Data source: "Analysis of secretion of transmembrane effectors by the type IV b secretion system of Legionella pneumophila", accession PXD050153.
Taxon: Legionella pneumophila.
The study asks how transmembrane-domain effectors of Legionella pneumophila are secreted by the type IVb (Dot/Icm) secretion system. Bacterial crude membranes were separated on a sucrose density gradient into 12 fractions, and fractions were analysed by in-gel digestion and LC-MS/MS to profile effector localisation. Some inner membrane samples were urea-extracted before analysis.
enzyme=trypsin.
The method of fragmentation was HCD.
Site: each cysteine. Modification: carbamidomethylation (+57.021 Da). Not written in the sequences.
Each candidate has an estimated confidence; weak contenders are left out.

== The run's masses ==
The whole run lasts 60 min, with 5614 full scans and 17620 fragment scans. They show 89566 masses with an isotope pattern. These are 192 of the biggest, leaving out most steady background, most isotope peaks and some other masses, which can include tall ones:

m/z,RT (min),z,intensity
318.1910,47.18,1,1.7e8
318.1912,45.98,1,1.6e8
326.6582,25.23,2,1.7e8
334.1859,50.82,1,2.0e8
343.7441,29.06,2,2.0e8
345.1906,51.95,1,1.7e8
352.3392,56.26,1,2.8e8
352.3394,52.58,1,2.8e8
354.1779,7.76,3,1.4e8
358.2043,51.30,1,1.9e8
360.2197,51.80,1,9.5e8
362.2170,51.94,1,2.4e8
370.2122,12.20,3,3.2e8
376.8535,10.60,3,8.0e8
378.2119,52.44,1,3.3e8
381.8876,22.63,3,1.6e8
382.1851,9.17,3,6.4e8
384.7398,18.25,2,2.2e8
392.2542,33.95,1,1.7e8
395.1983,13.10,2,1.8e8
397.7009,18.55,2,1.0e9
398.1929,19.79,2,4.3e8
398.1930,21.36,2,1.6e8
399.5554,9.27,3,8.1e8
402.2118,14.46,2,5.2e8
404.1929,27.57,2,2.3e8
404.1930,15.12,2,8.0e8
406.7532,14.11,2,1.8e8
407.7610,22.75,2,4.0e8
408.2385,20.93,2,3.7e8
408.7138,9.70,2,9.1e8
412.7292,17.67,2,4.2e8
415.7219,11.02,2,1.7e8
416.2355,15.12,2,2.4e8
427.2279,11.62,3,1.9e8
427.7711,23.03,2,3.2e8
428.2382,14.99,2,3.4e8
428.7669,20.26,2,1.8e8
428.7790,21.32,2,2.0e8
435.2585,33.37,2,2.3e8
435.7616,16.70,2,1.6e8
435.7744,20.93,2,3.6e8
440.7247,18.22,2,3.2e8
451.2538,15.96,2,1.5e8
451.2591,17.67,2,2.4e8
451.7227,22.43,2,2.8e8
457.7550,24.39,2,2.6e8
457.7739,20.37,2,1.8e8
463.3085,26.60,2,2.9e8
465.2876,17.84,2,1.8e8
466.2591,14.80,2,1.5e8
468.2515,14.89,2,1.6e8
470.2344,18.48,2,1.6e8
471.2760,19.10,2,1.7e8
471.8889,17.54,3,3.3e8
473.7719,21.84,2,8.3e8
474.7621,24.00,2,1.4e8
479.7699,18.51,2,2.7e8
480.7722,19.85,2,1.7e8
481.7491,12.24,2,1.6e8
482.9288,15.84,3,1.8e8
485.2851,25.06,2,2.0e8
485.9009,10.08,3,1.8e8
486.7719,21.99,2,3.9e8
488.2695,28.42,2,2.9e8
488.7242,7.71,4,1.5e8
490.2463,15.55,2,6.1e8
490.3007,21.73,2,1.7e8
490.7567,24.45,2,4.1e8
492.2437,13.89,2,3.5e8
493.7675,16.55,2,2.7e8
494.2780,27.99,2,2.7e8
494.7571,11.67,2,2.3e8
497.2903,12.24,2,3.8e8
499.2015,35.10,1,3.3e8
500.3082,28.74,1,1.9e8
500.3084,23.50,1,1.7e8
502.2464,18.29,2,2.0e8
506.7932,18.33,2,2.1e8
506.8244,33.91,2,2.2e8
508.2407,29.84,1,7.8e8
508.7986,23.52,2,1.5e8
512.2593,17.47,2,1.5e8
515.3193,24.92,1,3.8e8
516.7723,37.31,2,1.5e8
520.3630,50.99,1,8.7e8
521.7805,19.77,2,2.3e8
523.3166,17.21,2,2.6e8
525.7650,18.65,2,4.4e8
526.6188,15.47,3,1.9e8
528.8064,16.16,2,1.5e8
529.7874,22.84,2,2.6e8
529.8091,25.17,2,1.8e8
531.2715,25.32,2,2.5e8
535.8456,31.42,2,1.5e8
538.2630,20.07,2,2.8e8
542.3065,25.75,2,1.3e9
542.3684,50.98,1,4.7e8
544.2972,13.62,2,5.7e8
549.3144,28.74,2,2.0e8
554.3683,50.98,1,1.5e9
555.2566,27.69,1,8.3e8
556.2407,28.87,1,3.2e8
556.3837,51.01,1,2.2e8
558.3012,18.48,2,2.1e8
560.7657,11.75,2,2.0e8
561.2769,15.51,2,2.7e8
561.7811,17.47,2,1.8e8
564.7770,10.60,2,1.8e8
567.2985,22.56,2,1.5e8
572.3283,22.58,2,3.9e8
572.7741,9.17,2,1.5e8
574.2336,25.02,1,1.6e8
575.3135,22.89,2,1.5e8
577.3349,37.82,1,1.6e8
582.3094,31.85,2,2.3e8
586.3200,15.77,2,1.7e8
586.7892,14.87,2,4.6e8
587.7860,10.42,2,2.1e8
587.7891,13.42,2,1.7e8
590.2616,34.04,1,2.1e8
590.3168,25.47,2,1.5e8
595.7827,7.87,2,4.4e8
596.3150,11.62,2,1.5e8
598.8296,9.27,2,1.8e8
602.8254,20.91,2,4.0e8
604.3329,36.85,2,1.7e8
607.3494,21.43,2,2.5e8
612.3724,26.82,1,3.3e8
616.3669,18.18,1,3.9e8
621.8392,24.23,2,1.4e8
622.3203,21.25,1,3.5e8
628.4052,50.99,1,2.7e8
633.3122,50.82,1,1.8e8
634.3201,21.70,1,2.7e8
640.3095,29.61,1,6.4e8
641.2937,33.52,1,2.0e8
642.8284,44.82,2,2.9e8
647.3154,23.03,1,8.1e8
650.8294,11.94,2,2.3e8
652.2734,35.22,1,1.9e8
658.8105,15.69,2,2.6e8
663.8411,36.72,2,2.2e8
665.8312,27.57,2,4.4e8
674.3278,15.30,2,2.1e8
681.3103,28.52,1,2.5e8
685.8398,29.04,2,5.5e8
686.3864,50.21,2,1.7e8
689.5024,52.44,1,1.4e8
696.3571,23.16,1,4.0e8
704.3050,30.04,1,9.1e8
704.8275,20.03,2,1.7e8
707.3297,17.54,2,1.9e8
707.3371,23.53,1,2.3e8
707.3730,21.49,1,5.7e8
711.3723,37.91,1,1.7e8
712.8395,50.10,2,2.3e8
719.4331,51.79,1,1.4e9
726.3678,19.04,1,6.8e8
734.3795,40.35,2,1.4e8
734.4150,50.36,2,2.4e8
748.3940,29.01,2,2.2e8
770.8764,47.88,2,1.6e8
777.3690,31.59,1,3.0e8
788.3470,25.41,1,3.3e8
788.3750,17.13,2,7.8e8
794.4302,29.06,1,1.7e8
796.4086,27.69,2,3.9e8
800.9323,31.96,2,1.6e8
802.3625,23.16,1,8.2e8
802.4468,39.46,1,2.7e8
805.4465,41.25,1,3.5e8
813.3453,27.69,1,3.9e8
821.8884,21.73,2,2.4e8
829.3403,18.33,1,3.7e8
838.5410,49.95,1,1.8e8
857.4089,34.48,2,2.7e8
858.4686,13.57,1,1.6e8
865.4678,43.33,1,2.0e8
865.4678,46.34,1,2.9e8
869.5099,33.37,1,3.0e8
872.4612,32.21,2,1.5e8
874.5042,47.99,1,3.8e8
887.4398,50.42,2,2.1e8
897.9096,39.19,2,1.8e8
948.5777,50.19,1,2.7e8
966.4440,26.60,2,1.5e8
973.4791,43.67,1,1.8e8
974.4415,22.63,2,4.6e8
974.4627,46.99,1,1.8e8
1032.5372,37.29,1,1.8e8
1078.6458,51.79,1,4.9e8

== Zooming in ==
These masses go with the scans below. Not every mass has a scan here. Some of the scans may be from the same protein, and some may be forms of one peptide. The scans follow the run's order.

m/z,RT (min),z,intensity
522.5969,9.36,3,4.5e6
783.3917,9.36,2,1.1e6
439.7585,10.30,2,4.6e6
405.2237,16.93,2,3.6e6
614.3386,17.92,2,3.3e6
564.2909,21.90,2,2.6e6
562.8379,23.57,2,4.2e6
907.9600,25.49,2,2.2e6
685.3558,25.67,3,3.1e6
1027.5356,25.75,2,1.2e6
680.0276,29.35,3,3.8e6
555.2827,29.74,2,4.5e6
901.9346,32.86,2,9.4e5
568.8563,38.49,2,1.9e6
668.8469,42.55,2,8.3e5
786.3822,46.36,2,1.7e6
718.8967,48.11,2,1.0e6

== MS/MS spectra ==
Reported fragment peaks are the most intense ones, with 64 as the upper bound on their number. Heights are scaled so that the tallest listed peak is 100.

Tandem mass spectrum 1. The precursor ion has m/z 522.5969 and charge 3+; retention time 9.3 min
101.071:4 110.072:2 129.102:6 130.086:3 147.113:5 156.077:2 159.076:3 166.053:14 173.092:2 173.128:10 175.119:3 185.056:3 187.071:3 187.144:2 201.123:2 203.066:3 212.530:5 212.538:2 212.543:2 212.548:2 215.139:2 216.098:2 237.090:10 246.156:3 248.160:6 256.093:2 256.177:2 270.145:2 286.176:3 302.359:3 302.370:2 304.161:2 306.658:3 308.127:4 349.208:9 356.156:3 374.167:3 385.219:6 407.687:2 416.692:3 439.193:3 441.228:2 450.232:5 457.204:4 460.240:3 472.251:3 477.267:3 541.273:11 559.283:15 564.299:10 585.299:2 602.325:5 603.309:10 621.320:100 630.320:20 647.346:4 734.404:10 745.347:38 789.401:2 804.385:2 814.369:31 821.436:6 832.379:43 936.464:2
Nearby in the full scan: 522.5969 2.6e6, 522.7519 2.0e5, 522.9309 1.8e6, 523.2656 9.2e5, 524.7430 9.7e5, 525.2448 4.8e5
Best candidate: RVESSADSIGSQTTK (99%)
Matched peaks:
| m/z | ion |
|---|---|
| 621.320 | y6 |
| 832.379 | b8 |
| 745.347 | b7 |
| 814.369 | b8-H2O |
| 630.320 | b6 |
| 559.283 | b5 |
| 541.273 | b5-H2O |
| 173.128 | internal-SI-CO |
| 734.404 | y7 |
| 564.299 | y5 |
| 603.309 | y6-H2O |
| 349.208 | y3 |
| 248.160 | y2 |
| 385.219 | b3 |
| 129.102 | y1-H2O |
| 821.436 | y8 |
| 602.325 | a6 |
| 147.113 | y1 |
| 101.071 | imm Q |
| 472.251 | b4 |
| 374.167 | internal-GSQT |
| 306.658 | b6-H2O 2+ |
| 416.692 | b8 2+ |
| 187.071 | internal-AD |
| 477.267 | y4 |
| 130.086 | y1-NH3 |
| 460.240 | y4-NH3 |
| 185.056 | internal-DS-H2O |
| 203.066 | internal-DS |
| 159.076 | internal-SA |
| 201.123 | internal-SI |
| 804.385 | a8 |
| 936.464 | y9 |
| 216.098 | internal-SQ |
| 256.177 | b2 |
| 407.687 | b8-H2O 2+ |

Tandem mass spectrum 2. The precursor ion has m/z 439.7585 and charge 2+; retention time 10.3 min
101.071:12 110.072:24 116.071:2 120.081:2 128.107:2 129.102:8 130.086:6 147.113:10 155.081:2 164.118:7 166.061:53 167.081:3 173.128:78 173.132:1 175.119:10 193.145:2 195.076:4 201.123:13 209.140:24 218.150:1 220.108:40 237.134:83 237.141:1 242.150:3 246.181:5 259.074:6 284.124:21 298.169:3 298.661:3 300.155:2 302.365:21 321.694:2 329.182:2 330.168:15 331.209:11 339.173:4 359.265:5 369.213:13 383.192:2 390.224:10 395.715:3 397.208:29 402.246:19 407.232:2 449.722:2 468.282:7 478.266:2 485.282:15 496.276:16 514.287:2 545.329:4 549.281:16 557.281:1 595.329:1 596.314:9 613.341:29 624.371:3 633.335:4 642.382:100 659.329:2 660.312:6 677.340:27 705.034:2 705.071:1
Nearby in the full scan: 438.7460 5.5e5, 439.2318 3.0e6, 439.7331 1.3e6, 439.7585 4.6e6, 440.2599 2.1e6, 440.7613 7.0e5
Best candidate: VHPGEIVK (99%)
Matched peaks:
| m/z | ion |
|---|---|
| 642.382 | y6 |
| 237.134 | b2 |
| 397.208 | internal-PGEI |
| 110.072 | imm H |
| 209.140 | a2 |
| 284.124 | internal-PGE |
| 496.276 | internal-PGEIV |
| 390.224 | y7 2+ |
| 147.113 | y1 |
| 129.102 | y1-H2O |
| 130.086 | y1-NH3 |
| 359.265 | y3 |
| 246.181 | y2 |
| 633.335 | b6 |
| 545.329 | y5 |
| 624.371 | y6-H2O |
| 300.155 | internal-GEI |
| 321.694 | y6 2+ |

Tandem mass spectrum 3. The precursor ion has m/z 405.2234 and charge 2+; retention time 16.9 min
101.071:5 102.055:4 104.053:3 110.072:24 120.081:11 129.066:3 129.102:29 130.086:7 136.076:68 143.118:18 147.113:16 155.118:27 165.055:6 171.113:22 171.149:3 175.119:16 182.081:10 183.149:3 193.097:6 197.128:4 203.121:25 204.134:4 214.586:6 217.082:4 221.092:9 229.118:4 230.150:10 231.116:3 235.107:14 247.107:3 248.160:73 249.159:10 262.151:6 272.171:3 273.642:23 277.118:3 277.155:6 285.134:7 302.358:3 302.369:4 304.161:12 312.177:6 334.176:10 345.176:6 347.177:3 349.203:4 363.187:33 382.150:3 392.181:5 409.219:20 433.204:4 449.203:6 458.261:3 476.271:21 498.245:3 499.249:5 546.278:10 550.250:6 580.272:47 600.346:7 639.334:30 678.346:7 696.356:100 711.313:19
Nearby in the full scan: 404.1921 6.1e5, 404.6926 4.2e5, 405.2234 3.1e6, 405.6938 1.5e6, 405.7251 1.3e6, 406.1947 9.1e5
Best candidate: LGYIDTK (99%)
Matched peaks:
| m/z | ion |
|---|---|
| 696.356 | y6 |
| 248.160 | y2 |
| 136.076 | imm Y |
| 363.187 | y3 |
| 639.334 | y5 |
| 129.102 | y1-H2O |
| 171.113 | b2 |
| 476.271 | y4 |
| 143.118 | a2 |
| 147.113 | y1 |
| 249.159 | internal-YI-CO |
| 334.176 | b3 |
| 230.150 | y2-H2O |
| 221.092 | internal-GY |
| 678.346 | y6-H2O |
| 130.086 | y1-NH3 |
| 193.097 | internal-GY-CO |
| 345.176 | y3-H2O |
| 449.203 | internal-GYID |
| 277.155 | internal-YI |
| 392.181 | internal-YID |
| 229.118 | internal-ID |
| 217.082 | internal-DT |
| 458.261 | y4-H2O |

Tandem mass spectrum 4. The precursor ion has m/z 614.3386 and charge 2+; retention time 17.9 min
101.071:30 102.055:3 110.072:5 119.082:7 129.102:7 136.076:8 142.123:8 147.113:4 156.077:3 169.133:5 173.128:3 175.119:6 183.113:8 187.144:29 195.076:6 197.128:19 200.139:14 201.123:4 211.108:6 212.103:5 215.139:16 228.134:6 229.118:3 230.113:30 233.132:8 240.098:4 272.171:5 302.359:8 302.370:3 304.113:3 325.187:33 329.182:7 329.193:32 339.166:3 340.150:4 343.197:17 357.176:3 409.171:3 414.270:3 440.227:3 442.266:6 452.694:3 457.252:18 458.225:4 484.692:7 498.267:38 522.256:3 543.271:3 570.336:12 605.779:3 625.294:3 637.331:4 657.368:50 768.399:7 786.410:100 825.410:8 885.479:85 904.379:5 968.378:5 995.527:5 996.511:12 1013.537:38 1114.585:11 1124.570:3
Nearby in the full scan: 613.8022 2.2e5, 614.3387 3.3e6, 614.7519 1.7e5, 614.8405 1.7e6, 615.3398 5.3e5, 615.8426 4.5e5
Best candidate: ITQVESLQGPR (99%)
Matched peaks:
| m/z | ion |
|---|---|
| 786.410 | y7 |
| 885.479 | y8 |
| 657.368 | y6 |
| 498.267 | y9-H2O 2+ |
| 1013.537 | y9 |
| 325.187 | b3-H2O |
| 329.193 | y3 |
| 230.113 | internal-TQ |
| 101.071 | imm Q |
| 187.144 | a2 |
| 197.128 | b2-H2O |
| 457.252 | y4 |
| 343.197 | b3 |
| 215.139 | b2 |
| 200.139 | internal-QV-CO |
| 570.336 | y5 |
| 996.511 | y9-NH3 |
| 1114.585 | y10 |
| 183.113 | internal-SL-H2O |
| 329.182 | internal-TQV |
| 768.399 | y7-H2O |
| 442.266 | b4 |
| 228.134 | internal-QV |
| 175.119 | y1 |
| 211.108 | internal-VE-H2O |
| 995.527 | y9-H2O |
| 272.171 | y2 |
| 212.103 | internal-TQ-H2O |
| 458.225 | internal-TQVE |
| 201.123 | internal-SL |
| 357.176 | internal-QVE |
| 414.270 | a4 |
| 173.128 | internal-SL-CO |
| 229.118 | internal-VE |
| 102.055 | imm E |
| 339.166 | internal-QVE-H2O |
| 440.227 | y4-NH3 |

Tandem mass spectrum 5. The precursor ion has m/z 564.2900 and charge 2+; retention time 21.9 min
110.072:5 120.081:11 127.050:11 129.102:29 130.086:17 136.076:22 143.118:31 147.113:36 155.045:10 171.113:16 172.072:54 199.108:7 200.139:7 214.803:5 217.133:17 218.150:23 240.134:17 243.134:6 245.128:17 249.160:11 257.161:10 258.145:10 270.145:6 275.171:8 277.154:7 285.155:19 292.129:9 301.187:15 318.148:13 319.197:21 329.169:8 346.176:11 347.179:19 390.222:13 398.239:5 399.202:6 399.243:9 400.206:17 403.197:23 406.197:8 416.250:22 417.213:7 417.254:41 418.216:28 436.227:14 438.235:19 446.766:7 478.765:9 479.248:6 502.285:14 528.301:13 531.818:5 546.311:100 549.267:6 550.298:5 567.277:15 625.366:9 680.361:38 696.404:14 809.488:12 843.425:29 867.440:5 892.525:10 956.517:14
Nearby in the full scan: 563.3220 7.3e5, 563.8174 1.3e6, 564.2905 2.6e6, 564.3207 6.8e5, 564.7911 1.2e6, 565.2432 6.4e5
Best candidate: GNLYIEYQK (99%)
Matched peaks:
| m/z | ion |
|---|---|
| 172.072 | b2 |
| 680.361 | y5 |
| 147.113 | y1 |
| 129.102 | y1-H2O |
| 843.425 | y6 |
| 136.076 | imm Y |
| 285.155 | b3 |
| 438.235 | y3 |
| 130.086 | y1-NH3 |
| 567.277 | y4 |
| 956.517 | y7 |
| 257.161 | a3 |
| 155.045 | b2-NH3 |
| 258.145 | y2-NH3 |
| 275.171 | y2 |
| 406.197 | internal-YIE |
| 549.267 | y4-H2O |

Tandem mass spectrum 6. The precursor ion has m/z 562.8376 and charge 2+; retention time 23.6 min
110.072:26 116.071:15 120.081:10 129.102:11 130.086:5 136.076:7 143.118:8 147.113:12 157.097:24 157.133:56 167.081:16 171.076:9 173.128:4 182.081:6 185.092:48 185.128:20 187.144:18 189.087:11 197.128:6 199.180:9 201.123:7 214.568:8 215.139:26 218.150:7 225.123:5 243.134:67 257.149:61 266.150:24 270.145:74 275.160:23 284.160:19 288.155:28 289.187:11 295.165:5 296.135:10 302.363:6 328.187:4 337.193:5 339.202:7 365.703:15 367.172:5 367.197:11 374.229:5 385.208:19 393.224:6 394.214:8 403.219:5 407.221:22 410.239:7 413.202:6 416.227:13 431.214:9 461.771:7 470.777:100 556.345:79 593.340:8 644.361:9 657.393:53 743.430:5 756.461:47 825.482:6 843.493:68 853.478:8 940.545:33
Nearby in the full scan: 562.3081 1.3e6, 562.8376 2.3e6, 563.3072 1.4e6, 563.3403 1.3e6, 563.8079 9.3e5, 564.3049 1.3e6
Best candidate: AIPSVTPGIAAK (99%)
Matched peaks:
| m/z | ion |
|---|---|
| 470.777 | y10 2+ |
| 556.345 | y6 |
| 270.145 | internal-SVT-H2O |
| 843.493 | y9 |
| 157.133 | a2 |
| 657.393 | y7 |
| 185.092 | internal-PS |
| 756.461 | y8 |
| 940.545 | y10 |
| 288.155 | internal-SVT |
| 266.150 | internal-PSV-H2O |
| 157.097 | internal-PS-CO |
| 185.128 | b2 |
| 385.208 | internal-PSVT |
| 284.160 | internal-PSV |
| 167.081 | internal-PS-H2O |
| 147.113 | y1 |
| 129.102 | y1-H2O |
| 289.187 | y3 |
| 410.239 | internal-PGIAA |
| 218.150 | y2 |
| 201.123 | y2-NH3 |
| 461.771 | y10-H2O 2+ |
| 339.202 | internal-PGIA |
| 825.482 | y9-H2O |
| 130.086 | y1-NH3 |

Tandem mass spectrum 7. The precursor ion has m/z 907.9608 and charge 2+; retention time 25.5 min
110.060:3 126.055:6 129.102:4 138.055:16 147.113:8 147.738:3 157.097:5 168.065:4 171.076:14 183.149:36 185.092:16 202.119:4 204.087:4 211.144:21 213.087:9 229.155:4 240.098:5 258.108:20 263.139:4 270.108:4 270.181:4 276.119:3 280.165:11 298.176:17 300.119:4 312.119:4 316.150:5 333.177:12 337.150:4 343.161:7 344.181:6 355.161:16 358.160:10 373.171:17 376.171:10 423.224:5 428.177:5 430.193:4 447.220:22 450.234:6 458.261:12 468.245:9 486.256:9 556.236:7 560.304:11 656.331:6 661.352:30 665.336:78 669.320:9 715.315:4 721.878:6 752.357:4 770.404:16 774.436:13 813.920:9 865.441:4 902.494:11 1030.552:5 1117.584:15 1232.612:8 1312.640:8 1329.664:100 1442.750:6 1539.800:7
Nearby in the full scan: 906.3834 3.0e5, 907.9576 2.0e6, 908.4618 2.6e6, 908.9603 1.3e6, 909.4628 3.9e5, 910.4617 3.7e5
Best candidate: STSPLPDSQQITINGEK (99%)
Matched peaks:
| m/z | ion |
|---|---|
| 1329.664 | y12 |
| 665.336 | y12 2+ |
| 183.149 | internal-PL-CO |
| 661.352 | y6 |
| 447.220 | y4 |
| 211.144 | internal-PL |
| 258.108 | b3-H2O |
| 373.171 | b4 |
| 298.176 | internal-SPL |
| 770.404 | y14 2+ |
| 185.092 | internal-SP |
| 355.161 | b4-H2O |
| 1117.584 | y10 |
| 171.076 | b2-H2O |
| 774.436 | y7 |
| 333.177 | y3 |
| 458.261 | a5 |
| 280.165 | internal-SPL-H2O |
| 902.494 | y8 |
| 560.304 | y5 |
| 813.920 | y15 2+ |
| 468.245 | b5-H2O |
| 213.087 | internal-PD |
| 486.256 | b5 |
| 669.320 | internal-PDSQQI |
| 1232.612 | y11 |
| 1312.640 | y12-NH3 |
| 147.113 | y1 |
| 556.236 | internal-PDSQQ |
| 1539.800 | y14 |
| 656.331 | y12-H2O 2+ |
| 721.878 | y13 2+ |
| 1442.750 | y13 |
| 423.224 | internal-PLPD |
| 428.177 | internal-PDSQ |
| 316.150 | y3-NH3 |
| 1030.552 | y9 |
| 157.097 | internal-SP-CO |
| 129.102 | y1-H2O |
| 430.193 | y4-NH3 |
| 300.119 | internal-PDS |
| 276.119 | b3 |

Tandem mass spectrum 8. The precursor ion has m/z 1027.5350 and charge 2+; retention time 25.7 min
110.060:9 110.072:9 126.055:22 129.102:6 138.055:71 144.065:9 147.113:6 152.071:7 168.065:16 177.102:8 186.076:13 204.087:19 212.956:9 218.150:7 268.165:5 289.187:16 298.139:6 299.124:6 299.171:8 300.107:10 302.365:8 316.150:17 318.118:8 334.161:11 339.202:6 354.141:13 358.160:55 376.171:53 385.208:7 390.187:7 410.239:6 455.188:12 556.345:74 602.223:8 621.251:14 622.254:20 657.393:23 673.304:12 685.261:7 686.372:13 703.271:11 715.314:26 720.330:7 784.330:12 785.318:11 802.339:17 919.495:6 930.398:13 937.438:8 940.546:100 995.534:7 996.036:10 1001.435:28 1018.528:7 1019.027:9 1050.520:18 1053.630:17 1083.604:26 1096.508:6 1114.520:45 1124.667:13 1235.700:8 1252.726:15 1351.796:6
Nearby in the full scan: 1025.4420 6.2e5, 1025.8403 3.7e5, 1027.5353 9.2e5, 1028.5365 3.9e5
Relative to scan 6, the neutral mass is about 929.39 Da heavier. The peaks in common include that scan's y1, y2, y3, y6, y7 and y10. Shifted by that mass: that scan's b2 to 1114.520 (b10 here).
Best candidate: TDHTM(ox)TVQAIPSVTPGIAAK (99%)
Matched peaks:
| m/z | ion |
|---|---|
| 940.546 | y10 |
| 556.345 | y6 |
| 1114.520 | b10 |
| 1001.435 | b9 |
| 657.393 | y7 |
| 1050.520 | b10-CH4SO |
| 802.339 | b7 |
| 1053.630 | y11 |
| 289.187 | y3 |
| 1252.726 | y13 |
| 354.141 | b3 |
| 930.398 | b8 |
| 1124.667 | y12 |
| 784.330 | b7-H2O |
| 455.188 | b4 |
| 703.271 | b6 |
| 996.036 | parent-CH4SO 2+ M+1 |
| 1019.027 | parent-NH3 2+ |
| 110.072 | imm H |
| 937.438 | b9-CH4SO |
| 1235.700 | y13-NH3 |
| 602.223 | b5 |
| 299.171 | internal-VQA |
| 685.261 | b6-H2O |
| 995.534 | parent-CH4SO 2+ |
| 1018.528 | parent-H2O 2+ |
| 218.150 | y2 |
| 385.208 | internal-PSVT |
| 919.495 | y18 2+ |
| 1096.508 | b10-H2O |
| 339.202 | internal-PGIA |
| 1351.796 | y14 |
| 129.102 | y1-H2O |
| 147.113 | y1 |
| 410.239 | internal-QAIP |
| 268.165 | internal-PGI |

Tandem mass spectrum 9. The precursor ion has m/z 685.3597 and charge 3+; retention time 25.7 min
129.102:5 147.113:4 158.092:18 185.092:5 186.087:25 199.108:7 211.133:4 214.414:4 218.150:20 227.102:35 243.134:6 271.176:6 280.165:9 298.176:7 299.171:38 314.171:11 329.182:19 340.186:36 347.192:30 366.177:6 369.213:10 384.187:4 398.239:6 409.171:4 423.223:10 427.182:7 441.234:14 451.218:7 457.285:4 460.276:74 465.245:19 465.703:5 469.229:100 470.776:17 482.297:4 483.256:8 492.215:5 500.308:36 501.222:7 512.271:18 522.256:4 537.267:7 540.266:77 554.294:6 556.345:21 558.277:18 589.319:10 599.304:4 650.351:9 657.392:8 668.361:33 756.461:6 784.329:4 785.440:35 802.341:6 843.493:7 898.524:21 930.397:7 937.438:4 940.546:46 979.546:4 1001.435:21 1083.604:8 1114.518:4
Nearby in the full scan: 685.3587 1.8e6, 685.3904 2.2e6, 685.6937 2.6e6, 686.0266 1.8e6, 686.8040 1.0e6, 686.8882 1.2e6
Same neutral mass as scan 8, in a different charge state and at about the same time. The peaks in common include that scan's b8, b9, b10, y1, y2, y6, y7 and y10.
Best candidate: TDHTM(ox)TVQAIPSVTPGIAAK (99%)
Matched peaks:
| m/z | ion |
|---|---|
| 940.546 | y10 |
| 556.345 | y6 |
| 1001.435 | b9 |
| 218.150 | y2 |
| 470.776 | y10 2+ |
| 657.392 | y7 |
| 930.397 | b8 |
| 501.222 | b9 2+ |
| 843.493 | y9 |
| 271.176 | y3-H2O |
| 756.461 | y8 |
| 802.341 | b7 |
| 129.102 | y1-H2O |
| 465.703 | b8 2+ |
| 492.215 | b9-H2O 2+ |
| 784.329 | b7-H2O |
| 147.113 | y1 |
| 1114.518 | b10 |
| 937.438 | b9-CH4SO |

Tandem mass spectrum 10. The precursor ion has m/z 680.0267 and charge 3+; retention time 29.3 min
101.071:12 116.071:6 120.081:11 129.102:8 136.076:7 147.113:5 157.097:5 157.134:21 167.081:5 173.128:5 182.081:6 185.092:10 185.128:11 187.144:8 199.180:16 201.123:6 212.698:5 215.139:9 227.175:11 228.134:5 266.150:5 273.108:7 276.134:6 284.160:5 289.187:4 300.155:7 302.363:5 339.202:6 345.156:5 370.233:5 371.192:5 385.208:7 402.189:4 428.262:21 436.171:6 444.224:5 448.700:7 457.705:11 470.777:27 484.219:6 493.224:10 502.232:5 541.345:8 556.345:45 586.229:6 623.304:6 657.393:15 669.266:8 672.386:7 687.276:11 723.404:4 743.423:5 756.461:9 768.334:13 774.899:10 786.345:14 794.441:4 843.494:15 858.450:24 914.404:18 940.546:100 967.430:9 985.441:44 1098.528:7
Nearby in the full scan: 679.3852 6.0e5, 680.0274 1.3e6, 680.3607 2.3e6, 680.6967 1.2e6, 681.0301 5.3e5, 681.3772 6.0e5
Relative to scan 8, the neutral mass is about 16.00 Da lighter. Recurring here: that scan's y1, y3, y6, y7 and y10. Moved by the same mass: that scan's b5 to 586.229, b6 to 687.276, b7 to 786.345, b8 to 914.404, b9 to 985.441.
Best candidate: TDHTMTVQAIPSVTPGIAAK (99%)
Matched peaks:
| m/z | ion |
|---|---|
| 940.546 | y10 |
| 556.345 | y6 |
| 985.441 | b9 |
| 470.777 | y10 2+ |
| 157.134 | internal-AI-CO |
| 914.404 | b8 |
| 657.393 | y7 |
| 843.494 | y9 |
| 786.345 | b7 |
| 768.334 | b7-H2O |
| 101.071 | imm Q |
| 457.705 | b8 2+ |
| 687.276 | b6 |
| 185.128 | internal-AI |
| 493.224 | b9 2+ |
| 185.092 | internal-PS |
| 756.461 | y8 |
| 967.430 | b9-H2O |
| 669.266 | b6-H2O |
| 129.102 | y1-H2O |
| 385.208 | internal-PSVT |
| 448.700 | b8-H2O 2+ |
| 1098.528 | b10 |
| 339.202 | internal-PGIA |
| 201.123 | y2-NH3 |
| 484.219 | b9-H2O 2+ |
| 586.229 | b5 |
| 228.134 | internal-VQ |
| 157.097 | internal-PS-CO |
| 266.150 | internal-PSV-H2O |
| 147.113 | y1 |
| 167.081 | internal-PS-H2O |
| 284.160 | internal-PSV |
| 289.187 | y3 |

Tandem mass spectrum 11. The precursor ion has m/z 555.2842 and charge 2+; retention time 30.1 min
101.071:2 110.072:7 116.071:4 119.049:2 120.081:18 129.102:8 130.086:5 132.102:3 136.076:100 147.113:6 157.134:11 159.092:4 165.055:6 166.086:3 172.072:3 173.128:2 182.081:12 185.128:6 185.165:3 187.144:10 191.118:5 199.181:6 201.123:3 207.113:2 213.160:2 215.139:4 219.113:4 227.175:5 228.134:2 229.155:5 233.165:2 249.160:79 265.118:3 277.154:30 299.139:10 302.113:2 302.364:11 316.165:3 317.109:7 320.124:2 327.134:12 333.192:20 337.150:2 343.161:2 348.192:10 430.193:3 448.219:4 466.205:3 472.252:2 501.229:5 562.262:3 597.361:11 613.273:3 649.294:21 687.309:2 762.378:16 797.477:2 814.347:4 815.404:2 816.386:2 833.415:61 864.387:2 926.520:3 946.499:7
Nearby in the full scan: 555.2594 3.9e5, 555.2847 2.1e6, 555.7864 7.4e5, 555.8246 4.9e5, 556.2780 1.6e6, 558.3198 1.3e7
Best candidate: YLALSNDWK (99%)
Matched peaks:
| m/z | ion |
|---|---|
| 136.076 | imm Y |
| 249.160 | a2 |
| 833.415 | y7 |
| 277.154 | b2 |
| 649.294 | y5 |
| 333.192 | y2 |
| 762.378 | y6 |
| 157.134 | internal-LA-CO |
| 348.192 | b3 |
| 129.102 | y1-H2O |
| 317.109 | internal-SND |
| 946.499 | y8 |
| 185.128 | internal-LA |
| 147.113 | y1 |
| 130.086 | y1-NH3 |
| 448.219 | y3 |
| 159.092 | imm W |
| 562.262 | y4 |
| 201.123 | internal-LS |
| 430.193 | internal-LSND |
| 316.165 | y2-NH3 |
| 815.404 | y7-H2O |
| 302.113 | internal-DW |
| 173.128 | internal-LS-CO |
| 816.386 | y7-NH3 |

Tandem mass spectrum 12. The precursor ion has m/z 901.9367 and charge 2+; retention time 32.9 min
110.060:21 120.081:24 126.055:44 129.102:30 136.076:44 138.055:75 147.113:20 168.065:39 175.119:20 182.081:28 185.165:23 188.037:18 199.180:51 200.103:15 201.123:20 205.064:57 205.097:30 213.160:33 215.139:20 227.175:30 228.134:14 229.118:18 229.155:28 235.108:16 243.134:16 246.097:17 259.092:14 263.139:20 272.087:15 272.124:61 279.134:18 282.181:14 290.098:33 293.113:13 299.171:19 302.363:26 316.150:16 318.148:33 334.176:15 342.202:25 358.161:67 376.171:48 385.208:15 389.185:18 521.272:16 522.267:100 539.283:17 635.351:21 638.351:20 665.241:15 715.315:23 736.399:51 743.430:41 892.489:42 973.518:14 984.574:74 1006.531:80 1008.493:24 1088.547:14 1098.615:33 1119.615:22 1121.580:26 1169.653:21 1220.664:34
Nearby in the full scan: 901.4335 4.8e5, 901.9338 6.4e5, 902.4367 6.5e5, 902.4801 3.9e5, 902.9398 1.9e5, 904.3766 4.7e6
Best candidate: SSDYETINGVTLPSYR isolated at M+1 (99%)
Matched peaks:
| m/z | ion |
|---|---|
| 522.267 | y4 |
| 1006.531 | y9 |
| 736.399 | y6 |
| 136.076 | imm Y |
| 892.489 | y8 |
| 1220.664 | y11 |
| 290.098 | b3 |
| 1119.615 | y10 |
| 635.351 | y5 |
| 175.119 | y1 |
| 665.241 | b6-H2O |
| 272.087 | b3-H2O |

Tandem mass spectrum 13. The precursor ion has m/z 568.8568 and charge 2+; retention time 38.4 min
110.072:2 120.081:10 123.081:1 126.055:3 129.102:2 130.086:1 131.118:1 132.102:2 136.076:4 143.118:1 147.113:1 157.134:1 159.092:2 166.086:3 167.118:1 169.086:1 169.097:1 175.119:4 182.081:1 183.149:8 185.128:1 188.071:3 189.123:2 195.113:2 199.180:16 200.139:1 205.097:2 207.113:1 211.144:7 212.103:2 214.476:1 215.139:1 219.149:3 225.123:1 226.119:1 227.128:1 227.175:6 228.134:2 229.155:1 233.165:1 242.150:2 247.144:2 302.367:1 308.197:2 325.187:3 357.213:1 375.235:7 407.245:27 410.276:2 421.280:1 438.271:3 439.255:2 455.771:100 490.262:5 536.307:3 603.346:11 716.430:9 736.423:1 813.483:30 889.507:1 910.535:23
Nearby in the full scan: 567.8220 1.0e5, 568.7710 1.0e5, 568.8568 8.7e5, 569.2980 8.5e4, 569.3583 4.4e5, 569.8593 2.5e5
Best candidate: LLPPLIDTVR (99%)
Matched peaks:
| m/z | ion |
|---|---|
| 455.771 | y8 2+ |
| 813.483 | y7 |
| 407.245 | y7 2+ |
| 910.535 | y8 |
| 199.180 | a2 |
| 603.346 | y5 |
| 716.430 | y6 |
| 183.149 | internal-LP-CO |
| 211.144 | internal-LP |
| 375.235 | y3 |
| 227.175 | b2 |
| 490.262 | y4 |
| 175.119 | y1 |
| 536.307 | internal-PPLID |
| 308.197 | internal-LPP |
| 439.255 | internal-PLID |
| 195.113 | internal-PP |
| 167.118 | internal-PP-CO |
| 421.280 | b4 |

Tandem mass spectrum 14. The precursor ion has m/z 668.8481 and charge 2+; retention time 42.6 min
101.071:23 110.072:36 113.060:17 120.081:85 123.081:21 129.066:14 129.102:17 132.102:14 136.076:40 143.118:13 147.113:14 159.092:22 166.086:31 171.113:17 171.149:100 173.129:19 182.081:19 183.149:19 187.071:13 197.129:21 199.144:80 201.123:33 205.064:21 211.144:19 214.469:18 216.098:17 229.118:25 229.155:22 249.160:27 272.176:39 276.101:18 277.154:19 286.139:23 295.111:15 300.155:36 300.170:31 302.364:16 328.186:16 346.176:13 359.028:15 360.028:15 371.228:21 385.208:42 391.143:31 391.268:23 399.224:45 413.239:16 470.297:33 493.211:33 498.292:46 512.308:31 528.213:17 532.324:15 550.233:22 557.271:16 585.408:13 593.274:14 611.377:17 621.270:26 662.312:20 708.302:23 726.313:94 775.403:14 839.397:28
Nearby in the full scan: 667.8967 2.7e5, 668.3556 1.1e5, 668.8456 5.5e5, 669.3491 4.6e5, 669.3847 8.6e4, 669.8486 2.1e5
Best candidate: not identified

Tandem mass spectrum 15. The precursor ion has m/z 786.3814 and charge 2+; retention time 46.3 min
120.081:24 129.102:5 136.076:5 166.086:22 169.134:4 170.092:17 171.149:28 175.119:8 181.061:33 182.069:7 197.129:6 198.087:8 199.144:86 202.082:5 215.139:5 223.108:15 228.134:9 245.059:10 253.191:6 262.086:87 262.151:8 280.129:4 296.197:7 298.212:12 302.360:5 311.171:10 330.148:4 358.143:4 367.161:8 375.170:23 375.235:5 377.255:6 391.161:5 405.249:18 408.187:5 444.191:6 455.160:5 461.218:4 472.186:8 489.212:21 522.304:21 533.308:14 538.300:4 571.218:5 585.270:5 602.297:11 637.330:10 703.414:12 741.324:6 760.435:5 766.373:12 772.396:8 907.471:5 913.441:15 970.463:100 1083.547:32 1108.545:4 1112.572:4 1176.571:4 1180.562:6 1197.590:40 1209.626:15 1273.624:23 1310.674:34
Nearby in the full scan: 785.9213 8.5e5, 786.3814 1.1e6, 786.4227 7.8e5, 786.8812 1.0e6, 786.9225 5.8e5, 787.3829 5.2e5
Best candidate: NM(ox)LNIGFEDFLSR (99%)
Matched peaks:
| m/z | ion |
|---|---|
| 970.463 | y8 |
| 262.086 | b2 |
| 1197.590 | y10 |
| 1310.674 | y11 |
| 1083.547 | y9 |
| 120.081 | imm F |
| 375.170 | b3 |
| 522.304 | y4 |
| 489.212 | b4 |
| 913.441 | y7 |
| 766.373 | y6 |
| 602.297 | b5 |
| 245.059 | b2-NH3 |
| 311.171 | b3-CH4SO |
| 637.330 | y5 |
| 228.134 | internal-LN |
| 198.087 | b2-CH4SO |
| 472.186 | b4-NH3 |
| 262.151 | y2 |
| 175.119 | y1 |
| 1180.562 | y10-NH3 |
| 375.235 | y3 |
| 585.270 | b5-NH3 |
| 358.143 | b3-NH3 |
| 461.218 | a4 |
| 538.300 | b5-CH4SO |

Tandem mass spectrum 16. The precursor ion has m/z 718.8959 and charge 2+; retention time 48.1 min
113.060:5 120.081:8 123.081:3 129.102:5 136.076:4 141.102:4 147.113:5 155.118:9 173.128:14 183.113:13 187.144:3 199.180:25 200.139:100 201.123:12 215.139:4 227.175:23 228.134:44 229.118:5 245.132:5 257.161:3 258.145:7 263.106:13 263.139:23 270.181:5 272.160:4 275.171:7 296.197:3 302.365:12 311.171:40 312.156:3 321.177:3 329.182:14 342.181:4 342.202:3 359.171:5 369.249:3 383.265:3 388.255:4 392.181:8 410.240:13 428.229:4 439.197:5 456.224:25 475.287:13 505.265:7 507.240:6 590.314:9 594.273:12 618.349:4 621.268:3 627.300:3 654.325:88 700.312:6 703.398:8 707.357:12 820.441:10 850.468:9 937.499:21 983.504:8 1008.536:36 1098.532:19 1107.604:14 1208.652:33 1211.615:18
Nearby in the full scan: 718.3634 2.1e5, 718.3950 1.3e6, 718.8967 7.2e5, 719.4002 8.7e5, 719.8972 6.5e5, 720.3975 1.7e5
Best candidate: NITVASFLDSIQK isolated at M+1 (99%)
Matched peaks:
| m/z | ion |
|---|---|
| 200.139 | a2 |
| 228.134 | b2 |
| 311.171 | b3-H2O |
| 1008.536 | y9 |
| 1208.652 | y11 |
| 937.499 | y8 |
| 1107.604 | y10 |
| 329.182 | b3 |
| 173.128 | internal-TV-CO |
| 410.240 | b4-H2O |
| 475.287 | y4 |
| 183.113 | internal-TV-H2O |
| 201.123 | internal-TV |
| 590.314 | y5 |
| 850.468 | y7 |
| 703.398 | y6 |
| 120.081 | imm F |
| 275.171 | y2 |
| 258.145 | y2-NH3 |
| 147.113 | y1 |
| 129.102 | y1-H2O |
| 229.118 | internal-LD |
| 215.139 | internal-IT |
| 272.160 | internal-TVA |
| 388.255 | y3 |
| 257.161 | y2-H2O |
| 187.144 | internal-IT-CO |
| 312.156 | b3-NH3 |

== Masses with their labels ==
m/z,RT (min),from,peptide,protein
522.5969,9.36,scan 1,RVESSADSIGSQTTK,MlaE family lipid ABC transporter permease subunit (A0AAN5T132)
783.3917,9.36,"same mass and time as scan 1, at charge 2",RVESSADSIGSQTTK,MlaE family lipid ABC transporter permease subunit (A0AAN5T132)
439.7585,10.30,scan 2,VHPGEIVK,Cytochrome c oxidase assembly protein CtaG (A0A2S6ELT0)
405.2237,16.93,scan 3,LGYIDTK,SDR family NAD(P)-dependent oxidoreductase (A0AAN5T8V9)
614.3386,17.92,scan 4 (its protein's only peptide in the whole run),ITQVESLQGPR,ceg7 (rests on one peptide)
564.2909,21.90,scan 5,GNLYIEYQK,DUF1295 domain-containing protein (A0A4T1ZBR3)
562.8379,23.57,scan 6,AIPSVTPGIAAK,Cytochrome c oxidase assembly protein CtaG (A0A2S6ELT0)
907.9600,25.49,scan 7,STSPLPDSQQITINGEK,MlaE family lipid ABC transporter permease subunit (A0AAN5T132)
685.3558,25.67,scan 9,TDHTM(ox)TVQAIPSVTPGIAAK,Cytochrome c oxidase assembly protein CtaG (A0A2S6ELT0)
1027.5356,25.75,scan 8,TDHTM(ox)TVQAIPSVTPGIAAK,Cytochrome c oxidase assembly protein CtaG (A0A2S6ELT0)
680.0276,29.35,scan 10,TDHTMTVQAIPSVTPGIAAK,Cytochrome c oxidase assembly protein CtaG (A0A2S6ELT0)
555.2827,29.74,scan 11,YLALSNDWK,DUF1295 domain-containing protein (A0A4T1ZBR3)
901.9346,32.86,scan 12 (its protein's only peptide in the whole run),SSDYETINGVTLPSYR isolated at M+1,Phospho-2-dehydro-3-deoxyheptonate aldolase (A0AAP3MCB9) (rests on one peptide)
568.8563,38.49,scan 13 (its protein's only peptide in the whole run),LLPPLIDTVR,Phospho-2-dehydro-3-deoxyheptonate aldolase (A0AAP3MCB9) (rests on one peptide)
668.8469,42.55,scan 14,no label,-
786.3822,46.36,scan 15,NM(ox)LNIGFEDFLSR,MlaE family lipid ABC transporter permease subunit (A0AAN5T132)
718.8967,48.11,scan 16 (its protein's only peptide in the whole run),NITVASFLDSIQK isolated at M+1,kup3 (rests on one peptide)

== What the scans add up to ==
- Scans 1, 7 and 15: 3 peptides of MlaE family lipid ABC transporter permease subunit (JBJ86_09745, A0AAN5T132). These scans cover residues 36-52, 289-301 and 335-349 of its 374 residues.
- Scans 2, 6, 8, 9 and 10: 3 peptides of Cytochrome c oxidase assembly protein CtaG (C3928_15330, A0A2S6ELT0). These scans cover residues 91-98 and 107-126 of its 181 residues.
- Scans 5 and 11: 2 peptides of DUF1295 domain-containing protein (JBK99_12195, A0A4T1ZBR3). These scans cover residues 90-98 and 235-243 of its 261 residues.
- Scans 12 and 13: 2 peptides of Phospho-2-dehydro-3-deoxyheptonate aldolase (O6C86_12205, A0AAP3MCB9). These scans cover residues 117-132 and 327-336 of its 445 residues.